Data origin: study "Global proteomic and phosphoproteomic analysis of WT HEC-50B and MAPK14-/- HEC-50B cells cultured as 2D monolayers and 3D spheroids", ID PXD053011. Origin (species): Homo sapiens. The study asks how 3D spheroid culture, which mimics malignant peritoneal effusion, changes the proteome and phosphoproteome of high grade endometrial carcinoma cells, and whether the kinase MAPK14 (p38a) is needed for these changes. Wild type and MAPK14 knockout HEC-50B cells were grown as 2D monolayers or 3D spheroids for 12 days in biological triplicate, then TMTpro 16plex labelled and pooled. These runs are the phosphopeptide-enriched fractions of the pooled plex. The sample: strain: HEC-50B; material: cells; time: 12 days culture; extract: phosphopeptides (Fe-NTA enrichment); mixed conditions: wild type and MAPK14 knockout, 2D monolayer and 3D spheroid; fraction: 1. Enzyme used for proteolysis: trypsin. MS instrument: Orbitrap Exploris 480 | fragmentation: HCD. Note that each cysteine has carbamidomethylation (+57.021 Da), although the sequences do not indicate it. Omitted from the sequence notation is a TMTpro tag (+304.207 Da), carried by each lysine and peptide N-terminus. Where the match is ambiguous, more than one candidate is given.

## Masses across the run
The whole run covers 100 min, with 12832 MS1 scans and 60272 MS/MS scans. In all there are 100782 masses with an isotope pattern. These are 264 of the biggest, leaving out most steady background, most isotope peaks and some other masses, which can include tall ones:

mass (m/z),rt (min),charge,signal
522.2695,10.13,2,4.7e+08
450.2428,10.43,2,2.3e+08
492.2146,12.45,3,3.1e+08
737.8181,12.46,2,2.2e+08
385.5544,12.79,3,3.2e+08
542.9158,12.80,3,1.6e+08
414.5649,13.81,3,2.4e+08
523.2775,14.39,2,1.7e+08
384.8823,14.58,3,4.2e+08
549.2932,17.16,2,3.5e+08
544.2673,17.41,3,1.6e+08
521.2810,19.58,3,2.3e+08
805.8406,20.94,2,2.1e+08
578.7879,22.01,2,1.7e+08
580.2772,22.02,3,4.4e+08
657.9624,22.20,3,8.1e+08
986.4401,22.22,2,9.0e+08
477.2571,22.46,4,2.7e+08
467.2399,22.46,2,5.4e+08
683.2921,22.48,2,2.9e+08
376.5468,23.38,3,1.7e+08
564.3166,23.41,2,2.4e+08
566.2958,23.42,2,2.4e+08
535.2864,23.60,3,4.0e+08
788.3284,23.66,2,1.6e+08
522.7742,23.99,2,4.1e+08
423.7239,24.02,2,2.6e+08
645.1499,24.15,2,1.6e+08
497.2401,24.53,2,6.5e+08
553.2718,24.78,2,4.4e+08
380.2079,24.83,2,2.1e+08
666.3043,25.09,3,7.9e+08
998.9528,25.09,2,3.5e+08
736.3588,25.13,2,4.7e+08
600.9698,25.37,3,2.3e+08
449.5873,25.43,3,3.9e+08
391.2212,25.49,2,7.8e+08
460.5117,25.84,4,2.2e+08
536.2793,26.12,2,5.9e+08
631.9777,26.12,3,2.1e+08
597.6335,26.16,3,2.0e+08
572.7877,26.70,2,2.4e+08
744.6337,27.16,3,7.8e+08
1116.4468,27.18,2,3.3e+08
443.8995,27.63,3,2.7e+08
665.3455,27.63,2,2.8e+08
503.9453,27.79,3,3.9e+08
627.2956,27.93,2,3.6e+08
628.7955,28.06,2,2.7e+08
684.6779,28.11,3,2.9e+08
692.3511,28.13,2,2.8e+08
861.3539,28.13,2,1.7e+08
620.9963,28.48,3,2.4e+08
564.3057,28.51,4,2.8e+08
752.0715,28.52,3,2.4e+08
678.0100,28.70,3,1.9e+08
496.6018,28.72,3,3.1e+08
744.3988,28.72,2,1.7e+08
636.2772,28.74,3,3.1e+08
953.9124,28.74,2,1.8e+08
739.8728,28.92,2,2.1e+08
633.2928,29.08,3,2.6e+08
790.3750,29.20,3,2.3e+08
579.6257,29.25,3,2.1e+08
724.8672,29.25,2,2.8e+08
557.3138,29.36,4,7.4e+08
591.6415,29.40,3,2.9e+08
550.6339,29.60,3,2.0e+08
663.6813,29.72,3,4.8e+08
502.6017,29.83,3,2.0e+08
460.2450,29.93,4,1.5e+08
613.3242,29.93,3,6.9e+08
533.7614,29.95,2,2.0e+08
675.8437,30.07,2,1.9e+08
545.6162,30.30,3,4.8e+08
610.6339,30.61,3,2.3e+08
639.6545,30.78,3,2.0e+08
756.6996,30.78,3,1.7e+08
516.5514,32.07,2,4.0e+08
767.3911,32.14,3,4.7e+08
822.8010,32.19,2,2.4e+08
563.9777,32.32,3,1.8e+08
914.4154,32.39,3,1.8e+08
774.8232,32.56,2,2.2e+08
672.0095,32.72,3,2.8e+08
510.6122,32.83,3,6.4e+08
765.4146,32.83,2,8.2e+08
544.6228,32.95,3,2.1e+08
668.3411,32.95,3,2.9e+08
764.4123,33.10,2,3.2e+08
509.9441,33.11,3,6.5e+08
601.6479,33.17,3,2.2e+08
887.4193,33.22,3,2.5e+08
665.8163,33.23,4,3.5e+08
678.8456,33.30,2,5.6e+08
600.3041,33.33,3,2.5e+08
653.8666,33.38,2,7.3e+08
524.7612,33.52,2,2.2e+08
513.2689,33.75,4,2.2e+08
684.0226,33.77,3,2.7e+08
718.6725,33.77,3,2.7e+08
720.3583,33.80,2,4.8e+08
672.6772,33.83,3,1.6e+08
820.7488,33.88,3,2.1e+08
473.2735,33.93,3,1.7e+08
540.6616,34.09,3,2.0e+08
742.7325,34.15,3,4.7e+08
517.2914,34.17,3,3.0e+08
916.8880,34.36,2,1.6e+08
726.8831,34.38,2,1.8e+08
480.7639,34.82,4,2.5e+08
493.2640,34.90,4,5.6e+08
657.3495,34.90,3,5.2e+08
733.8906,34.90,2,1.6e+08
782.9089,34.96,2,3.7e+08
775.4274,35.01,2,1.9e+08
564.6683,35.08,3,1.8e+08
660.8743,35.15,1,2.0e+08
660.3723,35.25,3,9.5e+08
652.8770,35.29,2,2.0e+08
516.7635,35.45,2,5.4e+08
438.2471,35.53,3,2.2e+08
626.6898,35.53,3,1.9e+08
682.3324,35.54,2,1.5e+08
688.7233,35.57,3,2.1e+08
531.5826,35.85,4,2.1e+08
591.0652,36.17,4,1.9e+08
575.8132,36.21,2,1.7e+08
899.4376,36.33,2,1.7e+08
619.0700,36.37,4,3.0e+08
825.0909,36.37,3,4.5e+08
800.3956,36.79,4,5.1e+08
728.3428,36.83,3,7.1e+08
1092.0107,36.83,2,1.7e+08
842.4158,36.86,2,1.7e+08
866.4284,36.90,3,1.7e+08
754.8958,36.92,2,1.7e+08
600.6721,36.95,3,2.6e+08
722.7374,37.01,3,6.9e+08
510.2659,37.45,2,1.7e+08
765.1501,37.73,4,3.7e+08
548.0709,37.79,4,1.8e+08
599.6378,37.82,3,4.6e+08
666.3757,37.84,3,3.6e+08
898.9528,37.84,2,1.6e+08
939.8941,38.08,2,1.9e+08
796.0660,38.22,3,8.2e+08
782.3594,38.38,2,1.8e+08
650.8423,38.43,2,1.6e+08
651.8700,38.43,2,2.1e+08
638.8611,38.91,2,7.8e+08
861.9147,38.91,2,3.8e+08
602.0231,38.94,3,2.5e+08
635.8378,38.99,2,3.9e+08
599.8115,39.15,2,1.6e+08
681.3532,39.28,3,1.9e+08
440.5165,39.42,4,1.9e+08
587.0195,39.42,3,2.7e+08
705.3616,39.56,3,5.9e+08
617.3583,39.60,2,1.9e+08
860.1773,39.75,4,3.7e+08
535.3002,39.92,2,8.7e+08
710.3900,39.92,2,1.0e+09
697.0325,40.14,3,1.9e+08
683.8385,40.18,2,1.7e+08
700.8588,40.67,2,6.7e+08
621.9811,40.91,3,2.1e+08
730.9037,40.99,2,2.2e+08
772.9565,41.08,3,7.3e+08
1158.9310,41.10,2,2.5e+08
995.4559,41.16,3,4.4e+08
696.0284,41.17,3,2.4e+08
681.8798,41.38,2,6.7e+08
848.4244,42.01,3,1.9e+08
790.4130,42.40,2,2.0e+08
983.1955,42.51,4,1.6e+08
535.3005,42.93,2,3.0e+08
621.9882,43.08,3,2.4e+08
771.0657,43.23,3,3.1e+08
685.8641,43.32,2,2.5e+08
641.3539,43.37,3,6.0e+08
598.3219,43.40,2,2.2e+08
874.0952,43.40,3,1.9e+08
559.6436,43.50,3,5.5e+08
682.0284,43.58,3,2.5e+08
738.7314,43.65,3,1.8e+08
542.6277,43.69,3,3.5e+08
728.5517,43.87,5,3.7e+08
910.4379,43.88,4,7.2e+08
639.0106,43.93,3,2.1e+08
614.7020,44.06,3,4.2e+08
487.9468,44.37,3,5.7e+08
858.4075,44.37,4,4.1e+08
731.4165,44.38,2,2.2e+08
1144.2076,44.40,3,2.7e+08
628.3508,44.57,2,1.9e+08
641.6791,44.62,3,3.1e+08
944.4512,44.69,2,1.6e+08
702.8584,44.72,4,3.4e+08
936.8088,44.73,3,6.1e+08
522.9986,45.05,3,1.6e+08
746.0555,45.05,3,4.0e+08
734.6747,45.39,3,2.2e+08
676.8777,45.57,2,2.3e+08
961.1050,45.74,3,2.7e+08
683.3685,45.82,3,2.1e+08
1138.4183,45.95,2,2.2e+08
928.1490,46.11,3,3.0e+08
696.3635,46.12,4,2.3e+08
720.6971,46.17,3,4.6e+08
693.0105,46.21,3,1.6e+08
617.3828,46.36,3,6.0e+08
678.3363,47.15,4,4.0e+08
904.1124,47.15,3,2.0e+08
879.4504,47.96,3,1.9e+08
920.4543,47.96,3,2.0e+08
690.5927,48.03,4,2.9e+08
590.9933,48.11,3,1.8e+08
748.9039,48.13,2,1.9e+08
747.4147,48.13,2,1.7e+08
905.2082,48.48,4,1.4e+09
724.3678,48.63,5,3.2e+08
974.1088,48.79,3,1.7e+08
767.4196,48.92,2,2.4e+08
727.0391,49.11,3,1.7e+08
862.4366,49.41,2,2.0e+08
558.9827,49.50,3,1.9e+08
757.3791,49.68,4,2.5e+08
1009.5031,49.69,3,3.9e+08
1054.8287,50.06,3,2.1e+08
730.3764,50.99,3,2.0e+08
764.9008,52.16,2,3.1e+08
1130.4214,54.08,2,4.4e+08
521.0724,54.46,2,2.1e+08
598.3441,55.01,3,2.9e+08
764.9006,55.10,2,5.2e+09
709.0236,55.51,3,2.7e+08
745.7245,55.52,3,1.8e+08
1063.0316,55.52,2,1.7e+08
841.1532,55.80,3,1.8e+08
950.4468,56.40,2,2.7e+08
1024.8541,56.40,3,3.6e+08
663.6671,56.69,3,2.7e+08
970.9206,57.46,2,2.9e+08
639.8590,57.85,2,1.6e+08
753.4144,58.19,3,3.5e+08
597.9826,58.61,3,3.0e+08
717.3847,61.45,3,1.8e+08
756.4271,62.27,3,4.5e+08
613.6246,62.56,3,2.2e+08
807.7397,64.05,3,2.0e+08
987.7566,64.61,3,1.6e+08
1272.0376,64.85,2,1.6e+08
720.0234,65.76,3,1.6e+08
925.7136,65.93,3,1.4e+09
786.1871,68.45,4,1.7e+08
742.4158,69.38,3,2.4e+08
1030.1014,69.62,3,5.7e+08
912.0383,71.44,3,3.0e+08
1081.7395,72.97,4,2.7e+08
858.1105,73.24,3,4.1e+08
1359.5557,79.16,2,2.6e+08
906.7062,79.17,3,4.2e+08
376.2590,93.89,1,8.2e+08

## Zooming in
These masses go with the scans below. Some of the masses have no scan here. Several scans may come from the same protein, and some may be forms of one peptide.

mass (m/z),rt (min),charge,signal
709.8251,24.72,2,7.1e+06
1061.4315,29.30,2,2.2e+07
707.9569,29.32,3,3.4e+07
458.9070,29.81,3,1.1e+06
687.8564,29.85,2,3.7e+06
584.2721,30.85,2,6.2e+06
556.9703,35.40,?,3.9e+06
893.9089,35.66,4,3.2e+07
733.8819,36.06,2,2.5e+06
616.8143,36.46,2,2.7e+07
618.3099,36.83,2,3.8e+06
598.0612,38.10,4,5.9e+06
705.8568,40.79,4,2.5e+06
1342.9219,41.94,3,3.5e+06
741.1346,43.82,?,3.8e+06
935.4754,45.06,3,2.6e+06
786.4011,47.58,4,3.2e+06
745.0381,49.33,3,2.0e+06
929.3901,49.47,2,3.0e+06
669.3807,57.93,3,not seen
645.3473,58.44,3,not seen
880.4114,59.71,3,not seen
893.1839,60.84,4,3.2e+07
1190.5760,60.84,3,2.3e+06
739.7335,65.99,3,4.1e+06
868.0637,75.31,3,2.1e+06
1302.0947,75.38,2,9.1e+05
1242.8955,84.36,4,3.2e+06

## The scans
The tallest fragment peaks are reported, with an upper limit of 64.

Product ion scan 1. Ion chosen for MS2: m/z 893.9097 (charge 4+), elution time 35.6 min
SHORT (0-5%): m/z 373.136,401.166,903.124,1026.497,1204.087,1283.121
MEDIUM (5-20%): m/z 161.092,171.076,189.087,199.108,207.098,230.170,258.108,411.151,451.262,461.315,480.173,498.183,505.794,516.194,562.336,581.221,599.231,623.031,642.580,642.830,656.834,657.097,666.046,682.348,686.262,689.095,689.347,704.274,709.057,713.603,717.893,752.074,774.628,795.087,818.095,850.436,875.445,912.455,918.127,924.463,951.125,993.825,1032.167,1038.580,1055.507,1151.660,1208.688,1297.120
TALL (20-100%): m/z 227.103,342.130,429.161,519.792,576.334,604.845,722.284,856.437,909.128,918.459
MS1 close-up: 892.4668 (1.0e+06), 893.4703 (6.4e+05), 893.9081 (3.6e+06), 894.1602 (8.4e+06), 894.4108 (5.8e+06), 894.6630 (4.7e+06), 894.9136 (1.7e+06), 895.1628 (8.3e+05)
Assigned peaks:
207.098	y2 +TS
722.284	y7
461.315	b1 +R
451.262	b6²⁺
1038.580	b7 +H
519.792	b7²⁺
1151.660	b8 +L
576.334	b8²⁺
1208.688	b9 +G
604.845	b9²⁺
717.893	b11²⁺ +PE
623.031	b12³⁺ +K
666.046	b13³⁺ +E
709.057	b14³⁺ +E
752.074	b15³⁺ +E
795.087	b16³⁺ +E
951.125	b20³⁺
189.087	y2-H2O
704.274	y7-H2O
342.130	PED internal
429.161	PEDS internal
516.194	PEDSS internal
ID: RPGTQGHLGPEKEEEES(ph)DGEPEDSSTS, probability 0.95

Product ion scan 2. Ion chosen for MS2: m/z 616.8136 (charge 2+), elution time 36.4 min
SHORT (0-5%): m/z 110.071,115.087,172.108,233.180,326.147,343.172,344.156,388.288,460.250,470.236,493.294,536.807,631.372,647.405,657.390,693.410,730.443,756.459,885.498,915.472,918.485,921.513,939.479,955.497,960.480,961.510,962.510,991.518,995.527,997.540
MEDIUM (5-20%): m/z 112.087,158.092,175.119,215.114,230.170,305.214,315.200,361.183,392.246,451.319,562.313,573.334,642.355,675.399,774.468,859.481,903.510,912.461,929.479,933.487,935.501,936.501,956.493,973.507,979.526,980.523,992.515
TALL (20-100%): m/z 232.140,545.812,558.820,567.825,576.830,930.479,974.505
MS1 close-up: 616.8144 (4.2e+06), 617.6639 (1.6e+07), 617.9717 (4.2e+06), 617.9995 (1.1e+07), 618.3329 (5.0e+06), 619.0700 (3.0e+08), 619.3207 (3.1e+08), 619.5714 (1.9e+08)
Assigned peaks:
175.119	y1 +R
232.140	y2 +G
361.183	y3 +E
460.250	y4 +V
573.334	y5 +L
392.246	b1 +S
493.294	b2 +T
158.092	y1-NH3
215.114	y2-NH3
343.172	y3-H2O
344.156	y3-NH3
642.355	y6-H3PO4
562.313	b3-H3PO4
675.399	b4-H3PO4
774.468	b5-H3PO4
903.510	b6-H3PO4
567.825	precursor-H3PO4²⁺
112.087	imm(R-NH3)
305.214	tag ion
ID: STS(ph)LVEGR, probability 0.99

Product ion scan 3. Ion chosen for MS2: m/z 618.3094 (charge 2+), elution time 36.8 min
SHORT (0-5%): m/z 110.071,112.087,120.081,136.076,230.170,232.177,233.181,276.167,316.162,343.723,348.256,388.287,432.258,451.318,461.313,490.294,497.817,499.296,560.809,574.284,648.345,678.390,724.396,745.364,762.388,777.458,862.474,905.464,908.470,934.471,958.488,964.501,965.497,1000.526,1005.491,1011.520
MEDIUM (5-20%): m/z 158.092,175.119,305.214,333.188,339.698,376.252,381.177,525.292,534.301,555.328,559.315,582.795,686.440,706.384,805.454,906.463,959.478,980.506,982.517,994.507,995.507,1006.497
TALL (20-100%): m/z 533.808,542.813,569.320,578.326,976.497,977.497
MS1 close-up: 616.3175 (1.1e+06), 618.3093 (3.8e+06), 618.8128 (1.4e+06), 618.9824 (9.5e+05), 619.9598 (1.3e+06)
Assigned peaks:
175.119	y1 +R
276.167	y2 +T
333.188	y3 +G
432.258	y4 +V
376.252	b1 +A
490.294	b2 +N
158.092	y1-NH3
316.162	y3-NH3
648.345	y6-H3PO4
762.388	y7-H3PO4
559.315	b3-H3PO4
706.384	b4-H3PO4
805.454	b5-H3PO4
862.474	b6-H3PO4
348.256	a1
569.320	precursor-H3PO4²⁺
112.087	imm(R-NH3)
120.081	imm(F)
305.214	tag ion
ID: ANS(ph)FVGTR, probability 0.99

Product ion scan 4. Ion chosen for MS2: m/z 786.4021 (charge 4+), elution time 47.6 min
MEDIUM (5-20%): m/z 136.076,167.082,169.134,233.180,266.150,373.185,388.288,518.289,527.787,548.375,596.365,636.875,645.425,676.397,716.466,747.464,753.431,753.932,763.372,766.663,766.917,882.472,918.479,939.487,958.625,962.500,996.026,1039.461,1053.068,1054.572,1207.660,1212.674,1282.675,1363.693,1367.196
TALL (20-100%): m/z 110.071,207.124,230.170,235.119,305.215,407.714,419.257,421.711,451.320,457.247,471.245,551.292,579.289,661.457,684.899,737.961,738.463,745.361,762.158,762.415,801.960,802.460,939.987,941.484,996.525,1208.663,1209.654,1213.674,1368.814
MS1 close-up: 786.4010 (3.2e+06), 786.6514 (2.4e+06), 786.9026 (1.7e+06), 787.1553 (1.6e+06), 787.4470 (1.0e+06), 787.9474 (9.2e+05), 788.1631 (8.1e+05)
Assigned peaks:
451.320	y1 +K
684.899	y6²⁺
753.431	y7²⁺ +H
801.960	y8²⁺ +P
939.487	y10²⁺ +DC
996.026	y11²⁺ +I
419.257	b1 +N
579.289	b2 +C
1039.461	b6
745.361	b4-H3PO4
941.484	b6-H3PO4
1054.572	b7-H3PO4
551.292	a2
918.479	PNCNK internal
110.071	imm(H)
305.215	tag ion
753.932	y7²⁺ isotope
802.460	y8²⁺ isotope
939.987	y10²⁺ isotope
996.525	y11²⁺ isotope
ID: NCPS(ph)PVLIDCPHPNCNKK, probability 0.99

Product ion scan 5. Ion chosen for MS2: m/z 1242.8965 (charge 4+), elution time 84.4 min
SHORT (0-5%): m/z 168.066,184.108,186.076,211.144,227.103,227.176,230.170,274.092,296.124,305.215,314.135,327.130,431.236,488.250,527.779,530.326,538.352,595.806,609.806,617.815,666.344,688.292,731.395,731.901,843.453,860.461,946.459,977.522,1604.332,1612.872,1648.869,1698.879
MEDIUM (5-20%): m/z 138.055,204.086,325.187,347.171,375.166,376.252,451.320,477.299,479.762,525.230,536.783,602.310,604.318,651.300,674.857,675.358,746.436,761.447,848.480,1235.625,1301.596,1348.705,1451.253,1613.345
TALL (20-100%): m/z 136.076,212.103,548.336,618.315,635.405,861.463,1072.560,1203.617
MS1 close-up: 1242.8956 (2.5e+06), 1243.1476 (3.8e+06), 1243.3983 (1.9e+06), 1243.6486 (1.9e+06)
Assigned peaks:
451.320	y1 +K
538.352	y2 +S
635.405	y3 +P
946.459	y6 +SGS(ph)
1301.596	y9 +PEE
651.300	y9²⁺
376.252	b1 +A
477.299	b2 +T
548.336	b3 +A
746.436	b5 +PT
861.463	b6 +D
1072.560	b8 +PN
1235.625	b9 +Y
1348.705	b10 +I
761.447	y5-H3PO4
848.480	y6-H3PO4
977.522	y7-H3PO4
1203.617	y9-H3PO4
602.310	y9-H3PO4²⁺
530.326	b3-H2O
843.453	b6-H2O
184.108	PN-CO internal
211.144	PL internal
212.103	PN internal
227.103	PE internal
227.176	II internal
296.124	PTD-H2O internal
314.135	PTD internal
325.187	PLN internal
327.130	DPN internal
375.166	PNY internal
488.250	PNYI internal
525.230	PTDPN internal
688.292	PTDPNY internal
136.076	imm(Y)
305.215	tag ion
ID: ATAPTDPNYIILAPLNPGSQLLRPVYQEDTIPEESGS(ph)PSK picked at isotope +1, probability 0.70; ATAPTDPNYIILAPLN(deam)PGSQLLRPVYQEDTIPEESGS(ph)PSK, probability 0.05

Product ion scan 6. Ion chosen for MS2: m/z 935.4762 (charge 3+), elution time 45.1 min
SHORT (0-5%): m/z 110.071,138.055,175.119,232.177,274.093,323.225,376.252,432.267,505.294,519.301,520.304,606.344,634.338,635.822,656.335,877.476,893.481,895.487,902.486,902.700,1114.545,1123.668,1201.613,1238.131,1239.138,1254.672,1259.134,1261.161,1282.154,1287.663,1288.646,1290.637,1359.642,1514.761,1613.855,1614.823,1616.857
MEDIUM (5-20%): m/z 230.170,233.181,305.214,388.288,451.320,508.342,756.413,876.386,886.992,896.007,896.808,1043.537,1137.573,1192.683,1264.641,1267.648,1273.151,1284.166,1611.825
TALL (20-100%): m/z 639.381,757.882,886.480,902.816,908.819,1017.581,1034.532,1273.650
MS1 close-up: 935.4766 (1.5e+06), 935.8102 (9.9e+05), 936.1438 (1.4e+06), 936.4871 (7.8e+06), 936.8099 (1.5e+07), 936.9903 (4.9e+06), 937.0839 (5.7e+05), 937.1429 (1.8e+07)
Assigned peaks:
451.320	y1 +K
639.381	y3 +GM
1114.545	y8
635.822	y9²⁺ +R
1514.761	y11 +PF
757.882	y11²⁺
376.252	b1 +A
505.294	b2 +E
634.338	b3 +E
1123.668	b5 +GK
1192.683	b6-H3PO4
1034.532	b14-H3PO4²⁺
606.344	a3
902.816	precursor-H3PO4³⁺
305.214	tag ion
ID: AEEGKS(ph)PFRESSGDGMK, probability 0.98

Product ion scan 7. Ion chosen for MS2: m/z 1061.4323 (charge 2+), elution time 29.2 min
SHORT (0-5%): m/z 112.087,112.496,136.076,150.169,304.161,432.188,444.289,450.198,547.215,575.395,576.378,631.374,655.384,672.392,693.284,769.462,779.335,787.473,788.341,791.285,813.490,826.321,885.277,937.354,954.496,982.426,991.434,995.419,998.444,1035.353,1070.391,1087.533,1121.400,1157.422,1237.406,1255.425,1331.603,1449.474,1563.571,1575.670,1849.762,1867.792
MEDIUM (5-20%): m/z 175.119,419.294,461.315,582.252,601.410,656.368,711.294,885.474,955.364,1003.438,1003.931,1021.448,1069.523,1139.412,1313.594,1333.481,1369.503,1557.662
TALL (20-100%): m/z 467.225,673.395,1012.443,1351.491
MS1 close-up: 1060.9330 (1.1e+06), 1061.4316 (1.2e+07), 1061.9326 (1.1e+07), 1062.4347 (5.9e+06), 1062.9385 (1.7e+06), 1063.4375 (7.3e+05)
Assigned peaks:
175.119	y1 +R
304.161	y2 +E
467.225	y3 +Y
582.252	y4 +D
711.294	y5 +E
826.321	y6 +D
955.364	y7 +E
1070.391	y8 +D
1449.474	y11 +PDS(ph)
461.315	b1 +R
673.395	b3 +PD
885.474	b5 +PD
450.198	y3-NH3
693.284	y5-H2O
937.354	y7-H2O
1139.412	y9-H3PO4
1351.491	y11-H3PO4
1563.571	y13-H3PO4
655.384	b3-H2O
656.368	b3-NH3
954.496	b6-H3PO4
1069.523	b7-H3PO4
1313.594	b9-H3PO4
1557.662	b11-H3PO4
779.335	b11-H3PO4²⁺
1849.762	b13-H3PO4
1012.443	precursor-H3PO4²⁺
112.087	imm(R-NH3)
136.076	imm(Y)
ID: RPDPDS(ph)DEDEDYER, probability 0.99

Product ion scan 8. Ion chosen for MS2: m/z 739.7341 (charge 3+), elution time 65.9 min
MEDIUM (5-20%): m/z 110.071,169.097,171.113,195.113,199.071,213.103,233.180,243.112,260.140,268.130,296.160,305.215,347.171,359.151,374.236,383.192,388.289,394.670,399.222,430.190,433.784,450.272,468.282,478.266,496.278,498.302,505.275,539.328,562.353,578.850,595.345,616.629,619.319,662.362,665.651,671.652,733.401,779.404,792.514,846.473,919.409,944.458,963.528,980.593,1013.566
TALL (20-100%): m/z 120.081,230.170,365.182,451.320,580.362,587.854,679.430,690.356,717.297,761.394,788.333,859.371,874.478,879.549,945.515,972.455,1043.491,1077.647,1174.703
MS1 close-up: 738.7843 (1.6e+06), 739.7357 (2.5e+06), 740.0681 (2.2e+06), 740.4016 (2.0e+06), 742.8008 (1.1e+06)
Assigned peaks:
451.320	y1 +K
580.362	y2 +E
679.430	y3 +V
792.514	y4 +L
879.549	y5 +S
980.593	y6 +T
1077.647	y7 +P
539.328	y7²⁺
1174.703	y8 +P
587.854	y8²⁺
717.297	b4
788.333	b5 +A
859.371	b6 +A
972.455	b7 +I
1043.491	b8 +A
562.353	y2-H2O
578.850	y8-H2O²⁺
505.275	b2-H3PO4
619.319	b4-H3PO4
690.356	b5-H3PO4
761.394	b6-H3PO4
874.478	b7-H3PO4
945.515	b8-H3PO4
944.458	a7
169.097	AP internal
195.113	PP internal
296.160	PPT internal
383.192	PPTS internal
399.222	PTSL internal
496.278	PPTSL internal
595.345	PPTSLV internal
305.215	tag ion
ID: S(ph)MGGAAIAPPTSLVEK, probability 0.99

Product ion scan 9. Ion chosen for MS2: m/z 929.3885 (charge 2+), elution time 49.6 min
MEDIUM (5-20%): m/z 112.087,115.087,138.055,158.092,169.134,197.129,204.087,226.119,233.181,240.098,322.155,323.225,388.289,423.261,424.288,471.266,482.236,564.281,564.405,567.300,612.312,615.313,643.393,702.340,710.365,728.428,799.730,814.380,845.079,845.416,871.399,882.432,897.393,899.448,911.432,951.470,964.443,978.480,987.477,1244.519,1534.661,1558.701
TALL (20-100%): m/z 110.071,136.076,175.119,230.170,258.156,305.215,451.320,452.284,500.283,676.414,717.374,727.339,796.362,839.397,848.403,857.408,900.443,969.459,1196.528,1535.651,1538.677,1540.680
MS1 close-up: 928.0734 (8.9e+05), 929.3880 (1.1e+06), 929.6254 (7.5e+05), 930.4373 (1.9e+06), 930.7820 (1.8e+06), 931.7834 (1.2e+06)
Assigned peaks:
175.119	y1 +R
322.155	y2 +M(ox)
564.281	y4 +LE
964.443	y8
452.284	b1 +F
612.312	b2 +C
727.339	b3 +D
158.092	y1-NH3
258.156	y2-CH4SO
500.283	y4-CH4SO
615.313	y5-CH4SO
702.340	y6-CH4SO
900.443	y8-CH4SO
796.362	b4-H3PO4
1196.528	b8-H3PO4
424.288	a1
897.393	precursor-CH4SO²⁺
112.087	imm(R-NH3)
305.215	tag ion
ID: FCDS(ph)PTSDLEM(ox)R, probability 0.85; FCDSPTS(ph)DLEM(ox)R, probability 0.10

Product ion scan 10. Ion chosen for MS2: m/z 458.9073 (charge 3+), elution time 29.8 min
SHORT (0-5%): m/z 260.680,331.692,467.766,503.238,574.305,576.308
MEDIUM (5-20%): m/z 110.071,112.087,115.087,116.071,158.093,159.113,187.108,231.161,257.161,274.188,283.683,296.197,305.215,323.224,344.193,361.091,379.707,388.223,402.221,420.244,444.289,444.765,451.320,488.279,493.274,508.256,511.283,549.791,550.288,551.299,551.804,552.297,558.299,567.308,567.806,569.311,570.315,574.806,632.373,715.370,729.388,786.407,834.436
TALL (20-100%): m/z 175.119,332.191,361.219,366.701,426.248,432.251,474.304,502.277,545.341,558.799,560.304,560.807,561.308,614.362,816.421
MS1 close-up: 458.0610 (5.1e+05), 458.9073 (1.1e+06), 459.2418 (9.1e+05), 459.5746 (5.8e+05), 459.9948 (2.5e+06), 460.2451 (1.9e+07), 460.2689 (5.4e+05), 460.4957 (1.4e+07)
Assigned peaks:
175.119	y1 +R
274.188	y2 +V
361.219	y3 +S
474.304	y4 +I
545.341	y5 +A
231.161	b1²⁺ +R
332.191	b3²⁺ +SD
158.093	y1-NH3
257.161	y2-NH3
344.193	y3-NH3
614.362	y6-H3PO4
729.388	y7-H3PO4
816.421	y8-H3PO4
366.701	b4-H3PO4²⁺
402.221	b5-H3PO4²⁺
502.277	b7-H3PO4²⁺
426.248	precursor-H3PO4³⁺
159.113	SV-CO internal
187.108	SV internal
112.087	imm(R-NH3)
305.215	tag ion
ID: RSDS(ph)AISVR, probability 0.98

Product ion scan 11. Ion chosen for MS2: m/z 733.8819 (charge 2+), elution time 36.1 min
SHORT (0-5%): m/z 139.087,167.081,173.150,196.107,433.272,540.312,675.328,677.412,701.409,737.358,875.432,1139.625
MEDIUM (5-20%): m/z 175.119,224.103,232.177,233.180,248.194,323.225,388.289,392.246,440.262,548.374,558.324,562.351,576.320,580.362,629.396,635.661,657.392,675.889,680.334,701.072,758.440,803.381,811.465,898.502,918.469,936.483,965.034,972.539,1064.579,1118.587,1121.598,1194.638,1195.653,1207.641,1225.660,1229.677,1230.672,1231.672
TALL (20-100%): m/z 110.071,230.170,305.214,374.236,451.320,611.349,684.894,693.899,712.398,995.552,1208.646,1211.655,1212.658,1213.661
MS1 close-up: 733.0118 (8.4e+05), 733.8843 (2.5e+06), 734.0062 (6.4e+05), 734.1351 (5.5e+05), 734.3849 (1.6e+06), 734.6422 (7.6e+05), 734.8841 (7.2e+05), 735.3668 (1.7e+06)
Assigned peaks:
451.320	y1 +K
611.349	y2 +C
712.398	y3 +T
811.465	y4 +V
898.502	y5 +S
995.552	y6 +P
558.324	b3-H3PO4
657.392	b4-H3PO4
737.358	b4-H2O
758.440	b5-H3PO4
918.469	b6-H3PO4
684.894	precursor-H3PO4²⁺
305.214	tag ion
ID: S(ph)PSVTCK, probability 0.99

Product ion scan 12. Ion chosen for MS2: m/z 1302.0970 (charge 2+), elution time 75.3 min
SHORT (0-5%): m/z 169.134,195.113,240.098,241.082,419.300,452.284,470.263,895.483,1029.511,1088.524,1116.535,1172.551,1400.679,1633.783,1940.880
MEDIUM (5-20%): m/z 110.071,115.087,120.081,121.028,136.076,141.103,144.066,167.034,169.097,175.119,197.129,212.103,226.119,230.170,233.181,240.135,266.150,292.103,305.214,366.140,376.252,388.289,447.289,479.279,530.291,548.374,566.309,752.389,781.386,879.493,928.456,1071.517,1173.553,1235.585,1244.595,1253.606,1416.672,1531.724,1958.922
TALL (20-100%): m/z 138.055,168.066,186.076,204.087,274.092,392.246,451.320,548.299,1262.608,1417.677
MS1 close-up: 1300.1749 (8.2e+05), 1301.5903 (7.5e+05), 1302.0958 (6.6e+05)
Assigned peaks:
175.119	y1 +R
1172.551	y10
1416.672	y12 +PF
392.246	b1 +S
479.279	b2 +S
548.299	b3-H3PO4
1088.524	b8-H3PO4
120.081	imm(F)
305.214	tag ion
1173.553	y10 isotope
1417.677	y12 isotope
ID: SSS(ph)PNNTNPFGSTFCFGLQR picked at isotope +1, probability 0.45; SSSPNNT(ph)NPFGSTFCFGLQR picked at isotope +1, probability 0.40

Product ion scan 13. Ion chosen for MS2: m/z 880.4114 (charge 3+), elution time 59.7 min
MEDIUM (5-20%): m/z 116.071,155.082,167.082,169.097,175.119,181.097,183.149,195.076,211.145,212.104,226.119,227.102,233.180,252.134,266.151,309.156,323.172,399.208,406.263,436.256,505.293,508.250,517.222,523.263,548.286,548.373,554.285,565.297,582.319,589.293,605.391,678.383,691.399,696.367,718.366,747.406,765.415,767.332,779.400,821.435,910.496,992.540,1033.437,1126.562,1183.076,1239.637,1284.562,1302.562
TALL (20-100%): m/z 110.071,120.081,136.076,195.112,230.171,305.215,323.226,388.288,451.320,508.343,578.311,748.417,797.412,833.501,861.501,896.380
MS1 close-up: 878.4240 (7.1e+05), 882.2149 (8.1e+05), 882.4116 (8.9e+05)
Assigned peaks:
175.119	y1 +R
523.263	y4 +SNF
767.332	y6 +ED
896.380	y7 +E
1033.437	y8 +H
517.222	y8²⁺
582.319	b2 +YN
696.367	b3 +N
797.412	b4 +T
910.496	b5 +I
1126.562	b7 +SE
1239.637	b8 +L
1302.562	y11-H3PO4
565.297	b2-NH3
779.400	b4-H2O
110.071	imm(H)
120.081	imm(F)
136.076	imm(Y)
305.215	tag ion
ID: YNNTISELSS(ph)LHEEDSNFR, probability 0.55; YNNTISELS(ph)SLHEEDSNFR, probability 0.30

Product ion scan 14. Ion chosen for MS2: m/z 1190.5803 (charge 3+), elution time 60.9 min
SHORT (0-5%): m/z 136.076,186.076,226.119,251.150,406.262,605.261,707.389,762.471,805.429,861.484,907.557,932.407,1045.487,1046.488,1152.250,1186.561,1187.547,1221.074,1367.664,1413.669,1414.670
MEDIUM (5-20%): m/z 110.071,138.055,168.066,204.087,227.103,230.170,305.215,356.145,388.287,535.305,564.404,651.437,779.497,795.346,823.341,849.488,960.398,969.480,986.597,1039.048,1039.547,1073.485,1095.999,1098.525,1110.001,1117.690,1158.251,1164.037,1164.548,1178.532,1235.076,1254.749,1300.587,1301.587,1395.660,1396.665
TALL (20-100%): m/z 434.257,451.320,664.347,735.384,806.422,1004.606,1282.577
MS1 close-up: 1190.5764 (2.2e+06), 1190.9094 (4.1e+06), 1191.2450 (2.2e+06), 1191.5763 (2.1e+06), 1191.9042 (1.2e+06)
Assigned peaks:
451.320	y1 +K
564.404	y2 +L
651.437	y3 +S
779.497	y4 +Q
907.557	y5 +Q
1004.606	y6 +P
1117.690	y7 +L
1254.749	y8 +H
861.484	y12²⁺
1039.048	y15²⁺ +PEE
434.257	b1 +E
535.305	b2 +T
664.347	b3 +E
735.384	b4 +A
806.422	b5 +A
969.480	b6 +Y
1098.525	b7 +E
762.471	y4-NH3
986.597	y6-H2O
1282.577	b9-H3PO4
1395.660	b10-H3PO4
406.262	a1
707.389	a4
226.119	PQ internal
227.103	PE internal
251.150	HL internal
356.145	PEE internal
110.071	imm(H)
136.076	imm(Y)
305.215	tag ion
1039.547	y15²⁺ isotope
1396.665	b10-H3PO4 isotope
ID: ETEAAYES(ph)DIPEELCGHHLPQQSLK, probability 0.99

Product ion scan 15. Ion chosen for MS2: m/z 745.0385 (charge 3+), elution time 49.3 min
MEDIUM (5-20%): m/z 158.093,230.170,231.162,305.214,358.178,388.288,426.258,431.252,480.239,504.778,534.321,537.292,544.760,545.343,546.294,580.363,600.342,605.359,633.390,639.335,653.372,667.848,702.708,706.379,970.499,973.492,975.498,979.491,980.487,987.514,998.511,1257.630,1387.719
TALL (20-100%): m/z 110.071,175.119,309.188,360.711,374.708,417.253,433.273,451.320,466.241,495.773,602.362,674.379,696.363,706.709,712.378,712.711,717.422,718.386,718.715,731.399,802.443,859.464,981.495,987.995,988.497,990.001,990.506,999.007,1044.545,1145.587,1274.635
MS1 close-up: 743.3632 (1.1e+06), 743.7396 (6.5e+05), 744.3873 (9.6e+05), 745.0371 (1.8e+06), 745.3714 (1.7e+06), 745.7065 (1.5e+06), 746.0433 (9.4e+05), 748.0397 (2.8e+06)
Assigned peaks:
175.119	y1 +R
545.343	y5
602.362	y6 +G
731.399	y7 +E
802.443	y8 +A
859.464	y9 +G
987.514	y10 +Q
1044.545	y11 +G
1145.587	y12 +T
1274.635	y13 +E
1387.719	y14 +I
231.162	b1²⁺ +R
358.178	b3²⁺ +SS(ph)
480.239	b5²⁺ +MI
544.760	b6²⁺ +E
158.093	y1-NH3
970.499	y10-NH3
309.188	b3-H3PO4²⁺
374.708	b4-H3PO4²⁺
431.252	b5-H3PO4²⁺
495.773	b6-H3PO4²⁺
546.294	b7-H3PO4²⁺
712.378	precursor-H3PO4³⁺
305.214	tag ion
712.711	precursor-H3PO4³⁺ isotope
ID: RSS(ph)MIETGQGAEGGLSLR, probability 0.80; RS(ph)SMIETGQGAEGGLSLR, probability 0.20

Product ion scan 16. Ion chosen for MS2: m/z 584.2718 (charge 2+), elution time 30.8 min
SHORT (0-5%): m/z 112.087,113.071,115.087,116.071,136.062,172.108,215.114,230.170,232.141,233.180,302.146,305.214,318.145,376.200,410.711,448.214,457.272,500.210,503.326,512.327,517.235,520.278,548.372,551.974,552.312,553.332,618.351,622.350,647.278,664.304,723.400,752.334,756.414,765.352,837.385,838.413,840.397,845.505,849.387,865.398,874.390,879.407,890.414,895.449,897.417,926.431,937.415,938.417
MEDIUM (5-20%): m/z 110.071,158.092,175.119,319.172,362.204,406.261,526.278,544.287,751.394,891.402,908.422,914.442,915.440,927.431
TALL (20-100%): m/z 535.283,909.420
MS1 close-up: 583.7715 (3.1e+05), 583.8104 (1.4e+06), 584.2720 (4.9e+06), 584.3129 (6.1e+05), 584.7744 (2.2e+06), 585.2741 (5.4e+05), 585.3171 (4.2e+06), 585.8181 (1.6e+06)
Assigned peaks:
175.119	y1 +R
232.141	y2 +G
319.172	y3 +S
448.214	y4 +E
406.261	b1 +T
553.332	b2 +F
158.092	y1-NH3
215.114	y2-NH3
302.146	y3-NH3
517.235	y5-H3PO4
664.304	y6-H3PO4
622.350	b3-H3PO4
751.394	b4-H3PO4
895.449	b6-H3PO4
535.283	precursor-H3PO4²⁺
112.087	imm(R-NH3)
305.214	tag ion
ID: TFS(ph)ESGR, probability 0.99

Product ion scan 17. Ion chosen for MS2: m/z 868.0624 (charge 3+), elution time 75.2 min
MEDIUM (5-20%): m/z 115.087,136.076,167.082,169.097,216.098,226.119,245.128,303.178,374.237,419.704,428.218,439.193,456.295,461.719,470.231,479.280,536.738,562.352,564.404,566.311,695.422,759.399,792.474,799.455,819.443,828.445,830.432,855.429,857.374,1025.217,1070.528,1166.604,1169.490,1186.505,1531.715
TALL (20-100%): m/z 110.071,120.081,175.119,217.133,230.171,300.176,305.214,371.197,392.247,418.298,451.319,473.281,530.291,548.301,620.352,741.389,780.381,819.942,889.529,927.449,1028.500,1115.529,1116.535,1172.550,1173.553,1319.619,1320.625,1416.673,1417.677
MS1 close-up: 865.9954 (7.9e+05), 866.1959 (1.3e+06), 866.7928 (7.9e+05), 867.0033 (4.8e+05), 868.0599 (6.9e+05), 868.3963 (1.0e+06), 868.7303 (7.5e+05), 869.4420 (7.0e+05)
Assigned peaks:
175.119	y1 +R
303.178	y2 +Q
473.281	y4 +GL
620.352	y5 +F
780.381	y6 +C
927.449	y7 +F
1028.500	y8 +T
1115.529	y9 +S
1172.550	y10 +G
1319.619	y11 +F
1416.673	y12 +P
392.247	b1 +S
479.280	b2 +S
857.374	b5 +S(ph)PN
1186.505	b8 +NTN
548.301	b3-H3PO4
759.399	b5-H3PO4
1169.490	b8-NH3
120.081	imm(F)
305.214	tag ion
1116.535	y9 isotope
1173.553	y10 isotope
1320.625	y11 isotope
ID: SSS(ph)PNNTNPFGSTFCFGLQR, probability 0.98

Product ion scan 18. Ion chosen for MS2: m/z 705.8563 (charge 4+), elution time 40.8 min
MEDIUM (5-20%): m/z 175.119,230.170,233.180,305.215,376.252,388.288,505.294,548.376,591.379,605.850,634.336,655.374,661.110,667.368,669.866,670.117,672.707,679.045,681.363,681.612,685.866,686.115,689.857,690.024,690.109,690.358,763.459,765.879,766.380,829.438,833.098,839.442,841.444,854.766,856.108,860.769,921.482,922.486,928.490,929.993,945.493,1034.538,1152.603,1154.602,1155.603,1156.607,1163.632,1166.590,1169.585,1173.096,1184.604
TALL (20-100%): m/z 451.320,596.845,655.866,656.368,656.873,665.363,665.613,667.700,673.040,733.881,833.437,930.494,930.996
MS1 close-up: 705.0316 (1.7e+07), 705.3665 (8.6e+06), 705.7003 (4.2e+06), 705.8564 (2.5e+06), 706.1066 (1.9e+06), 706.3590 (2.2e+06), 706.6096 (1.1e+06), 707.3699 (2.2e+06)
Compared with scan 6, this peptide measures about 15.99 Da heavier. The peaks in common include that scan's b1, b2, b3 and y1. Shifted by that mass, divided by the ion's charge: that scan's y3 to 655.374, y11²⁺ to 765.879.
Assigned peaks:
451.320	y1 +K
655.374	y3 +GM(ox)
765.879	y11²⁺
376.252	b1 +A
505.294	b2 +E
634.336	b3 +E
591.379	y3-CH4SO
733.881	y11-CH4SO²⁺
596.845	b6-H3PO4²⁺
1034.538	b14-H3PO4²⁺
681.363	precursor-H3PO4⁴⁺
689.857	precursor-CH4SO⁴⁺
305.215	tag ion
681.612	precursor-H3PO4⁴⁺ isotope
690.109	precursor-CH4SO⁴⁺ isotope
690.358	precursor-CH4SO⁴⁺ 2nd isotope
766.380	y11²⁺ isotope
ID: AEEGKS(ph)PFRESSGDGM(ox)K, probability 0.85

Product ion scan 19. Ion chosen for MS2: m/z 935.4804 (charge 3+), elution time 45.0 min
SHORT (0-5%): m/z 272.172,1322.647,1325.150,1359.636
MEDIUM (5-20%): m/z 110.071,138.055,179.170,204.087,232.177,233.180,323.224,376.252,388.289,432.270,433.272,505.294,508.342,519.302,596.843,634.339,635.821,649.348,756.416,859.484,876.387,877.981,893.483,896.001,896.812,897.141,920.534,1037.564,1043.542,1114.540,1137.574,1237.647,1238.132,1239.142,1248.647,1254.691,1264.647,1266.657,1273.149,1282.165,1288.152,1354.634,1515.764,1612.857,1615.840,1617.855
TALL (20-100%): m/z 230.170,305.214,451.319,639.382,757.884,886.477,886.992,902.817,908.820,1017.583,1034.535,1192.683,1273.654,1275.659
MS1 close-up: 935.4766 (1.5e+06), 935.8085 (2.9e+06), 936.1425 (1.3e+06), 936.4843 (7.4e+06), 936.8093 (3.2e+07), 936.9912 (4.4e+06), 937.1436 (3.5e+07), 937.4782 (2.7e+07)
The same precursor as scan 6 and at about the same time. Shared peaks include scan 6's b1, b2, b3, y1, y3, y8, y9²⁺ and y11²⁺.
Assigned peaks:
451.319	y1 +K
639.382	y3 +GM
1114.540	y8
635.821	y9²⁺ +R
757.884	y11²⁺ +PF
376.252	b1 +A
505.294	b2 +E
634.339	b3 +E
1192.683	b6-H3PO4
596.843	b6-H3PO4²⁺
1034.535	b14-H3PO4²⁺
902.817	precursor-H3PO4³⁺
305.214	tag ion
ID: AEEGKS(ph)PFRESSGDGMK, probability 0.90

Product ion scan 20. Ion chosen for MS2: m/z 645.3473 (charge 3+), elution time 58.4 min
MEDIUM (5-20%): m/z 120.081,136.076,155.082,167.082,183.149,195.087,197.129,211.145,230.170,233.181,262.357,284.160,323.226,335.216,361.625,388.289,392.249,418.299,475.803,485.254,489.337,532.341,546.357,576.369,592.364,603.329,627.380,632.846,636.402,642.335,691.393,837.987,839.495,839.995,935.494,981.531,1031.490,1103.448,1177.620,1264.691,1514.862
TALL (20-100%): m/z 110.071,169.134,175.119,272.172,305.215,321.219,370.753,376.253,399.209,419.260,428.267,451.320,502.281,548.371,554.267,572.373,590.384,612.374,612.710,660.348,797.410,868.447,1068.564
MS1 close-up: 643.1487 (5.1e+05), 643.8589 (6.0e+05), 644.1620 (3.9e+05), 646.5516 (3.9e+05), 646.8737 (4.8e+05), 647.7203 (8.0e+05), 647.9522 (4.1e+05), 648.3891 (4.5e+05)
Assigned peaks:
175.119	y1 +R
502.281	y4 +PVM
603.329	y5 +T
660.348	y6 +G
797.410	y7 +H
399.209	y7²⁺
868.447	y8 +A
981.531	y9 +I
1068.564	y10 +S
1264.691	y12 +PV
632.846	y12²⁺
376.253	b1 +A
489.337	b2 +L
485.254	y4-NH3
642.335	y6-H2O
572.373	b3-H3PO4
935.494	b6-H2O
169.134	PV-CO internal
195.087	HG internal
197.129	PV internal
284.160	PVS internal
110.071	imm(H)
305.215	tag ion
ID: ALT(ph)PVSIAHGTPVMR, probability 0.99

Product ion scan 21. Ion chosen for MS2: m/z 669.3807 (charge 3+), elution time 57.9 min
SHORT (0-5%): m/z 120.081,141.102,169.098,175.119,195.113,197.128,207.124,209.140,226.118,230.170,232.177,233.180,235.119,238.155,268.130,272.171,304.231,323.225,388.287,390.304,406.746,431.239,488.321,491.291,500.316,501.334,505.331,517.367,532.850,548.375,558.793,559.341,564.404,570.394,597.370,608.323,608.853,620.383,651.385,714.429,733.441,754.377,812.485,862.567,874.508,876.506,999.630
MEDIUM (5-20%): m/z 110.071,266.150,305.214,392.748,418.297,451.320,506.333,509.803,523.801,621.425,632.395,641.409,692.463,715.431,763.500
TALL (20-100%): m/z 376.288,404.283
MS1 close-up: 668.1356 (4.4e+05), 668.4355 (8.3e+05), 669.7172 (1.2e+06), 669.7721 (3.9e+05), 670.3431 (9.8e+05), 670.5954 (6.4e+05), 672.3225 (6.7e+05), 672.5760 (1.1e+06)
Assigned peaks:
451.320	y1 +K
564.404	y2 +L
621.425	y3 +G
692.463	y4 +A
763.500	y5 +A
862.567	y6 +V
999.630	y7 +H
500.316	y7²⁺
597.370	y9²⁺ +PP
418.297	b1 +I
517.367	b2 +V
632.395	b3 +D
715.431	b4-H3PO4
812.485	b5-H3PO4
523.801	b7-H3PO4²⁺
608.853	b9-H3PO4²⁺
390.304	a1
431.239	PPHV internal
110.071	imm(H)
305.214	tag ion
ID: IVDT(ph)PPHVAAGLK, probability 0.99

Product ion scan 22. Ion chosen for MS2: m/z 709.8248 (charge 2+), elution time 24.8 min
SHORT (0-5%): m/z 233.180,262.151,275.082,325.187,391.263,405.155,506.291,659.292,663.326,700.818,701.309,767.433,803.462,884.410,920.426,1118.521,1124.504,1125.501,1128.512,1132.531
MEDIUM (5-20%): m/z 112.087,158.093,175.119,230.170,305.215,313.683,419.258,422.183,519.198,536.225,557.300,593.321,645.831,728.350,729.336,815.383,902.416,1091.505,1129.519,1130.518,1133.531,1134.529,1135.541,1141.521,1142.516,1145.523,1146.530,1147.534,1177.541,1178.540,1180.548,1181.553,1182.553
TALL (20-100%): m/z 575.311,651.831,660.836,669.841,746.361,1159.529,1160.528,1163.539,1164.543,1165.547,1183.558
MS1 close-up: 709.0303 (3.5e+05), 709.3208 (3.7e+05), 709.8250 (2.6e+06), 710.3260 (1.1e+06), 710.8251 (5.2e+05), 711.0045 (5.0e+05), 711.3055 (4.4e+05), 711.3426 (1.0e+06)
Assigned peaks:
175.119	y1 +R
262.151	y2 +S
422.183	y3 +C
536.225	y4 +N
746.361	y6 +PI
419.258	b1 +N
506.291	b2 +S
158.093	y1-NH3
405.155	y3-NH3
519.198	y4-NH3
728.350	y6-H2O
729.336	y6-NH3
815.383	y7-H3PO4
902.416	y8-H3PO4
575.311	b3-H3PO4
391.263	a1
660.836	precursor-H3PO4²⁺
700.818	precursor-H2O²⁺
701.309	precursor-NH3²⁺
325.187	PIN internal
112.087	imm(R-NH3)
305.215	tag ion
ID: NSS(ph)PINCSR, probability 0.99

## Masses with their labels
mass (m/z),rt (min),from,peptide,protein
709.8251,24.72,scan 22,NSS(ph)PINCSR,ELF2
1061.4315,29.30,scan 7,RPDPDS(ph)DEDEDYER,RBM17
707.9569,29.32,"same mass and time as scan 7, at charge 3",RPDPDS(ph)DEDEDYER,RBM17
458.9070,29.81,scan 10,RSDS(ph)AISVR,TRAF7
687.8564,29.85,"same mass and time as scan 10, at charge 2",RSDS(ph)AISVR,TRAF7
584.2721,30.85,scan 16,TFS(ph)ESGR,ZFP36
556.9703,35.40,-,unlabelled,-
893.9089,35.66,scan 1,RPGTQGHLGPEKEEEES(ph)DGEPEDSSTS,DIS3L2
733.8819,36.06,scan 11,S(ph)PSVTCK,ZNF609
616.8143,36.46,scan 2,STS(ph)LVEGR,ZFP36
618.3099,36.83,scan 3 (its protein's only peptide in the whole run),ANS(ph)FVGTR,MAP2K2 (or a close relative) (rests on one peptide)
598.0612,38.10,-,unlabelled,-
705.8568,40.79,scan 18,AEEGKS(ph)PFRESSGDGM(ox)K,ZNF609
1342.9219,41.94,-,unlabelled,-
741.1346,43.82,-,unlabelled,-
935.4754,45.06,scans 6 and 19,AEEGKS(ph)PFRESSGDGMK,ZNF609
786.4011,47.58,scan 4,NCPS(ph)PVLIDCPHPNCNKK,ZNF609
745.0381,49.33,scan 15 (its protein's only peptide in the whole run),RSS(ph)MIETGQGAEGGLSLR (site uncertain),RGS3 (rests on one peptide)
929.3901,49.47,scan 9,FCDS(ph)PTSDLEM(ox)R (site uncertain),ZNF609
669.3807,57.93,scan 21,IVDT(ph)PPHVAAGLK,RBM17
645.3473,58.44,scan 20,ALT(ph)PVSIAHGTPVMR,ELF2
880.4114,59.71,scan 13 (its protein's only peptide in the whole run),YNNTISELSS(ph)LHEEDSNFR (site uncertain),ILDR2 (rests on one peptide)
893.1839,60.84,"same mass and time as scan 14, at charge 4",ETEAAYES(ph)DIPEELCGHHLPQQSLK,DIS3L2
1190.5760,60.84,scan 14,ETEAAYES(ph)DIPEELCGHHLPQQSLK,DIS3L2
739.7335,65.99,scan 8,S(ph)MGGAAIAPPTSLVEK,RBM17
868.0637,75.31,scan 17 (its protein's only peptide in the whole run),SSS(ph)PNNTNPFGSTFCFGLQR,PHAF1 (rests on one peptide)
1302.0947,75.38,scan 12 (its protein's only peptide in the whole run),SSS(ph)PNNTNPFGSTFCFGLQR picked at isotope +1 (site uncertain),PHAF1 (rests on one peptide)
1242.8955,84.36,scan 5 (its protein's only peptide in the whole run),ATAPTDPNYIILAPLNPGSQLLRPVYQEDTIPEESGS(ph)PSK picked at isotope +1 (uncertain),"RGS3, if the peptide is right (rests on one peptide)"

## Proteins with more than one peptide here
- Scans 1 and 14: 2 peptides of DIS3-like exonuclease 2 (DIS3L2, Q8IYB7). These scans cover residues 132-156 and 859-885 of its 885 residues.
- Scans 2 and 16: 2 peptides of mRNA decay activator protein ZFP36 (ZFP36, P26651). These scans cover residues 58-65 and 111-117 of its 326 residues.
- Scans 4, 6, 9, 11, 18 and 19: 4 peptides of Zinc finger protein 609 (ZNF609, O15014). These scans cover residues 355-366, 488-505, 753-769 and 1285-1291 of its 1411 residues.
- Scans 7, 8 and 21: 3 peptides of Splicing factor 45 (RBM17, Q96I25). These scans cover residues 68-80, 150-163 and 169-184 of its 401 residues.
- Scans 20 and 22: 2 peptides of ETS-related transcription factor Elf-2 (ELF2, Q15723). These scans cover residues 342-350 and 495-509 of its 593 residues.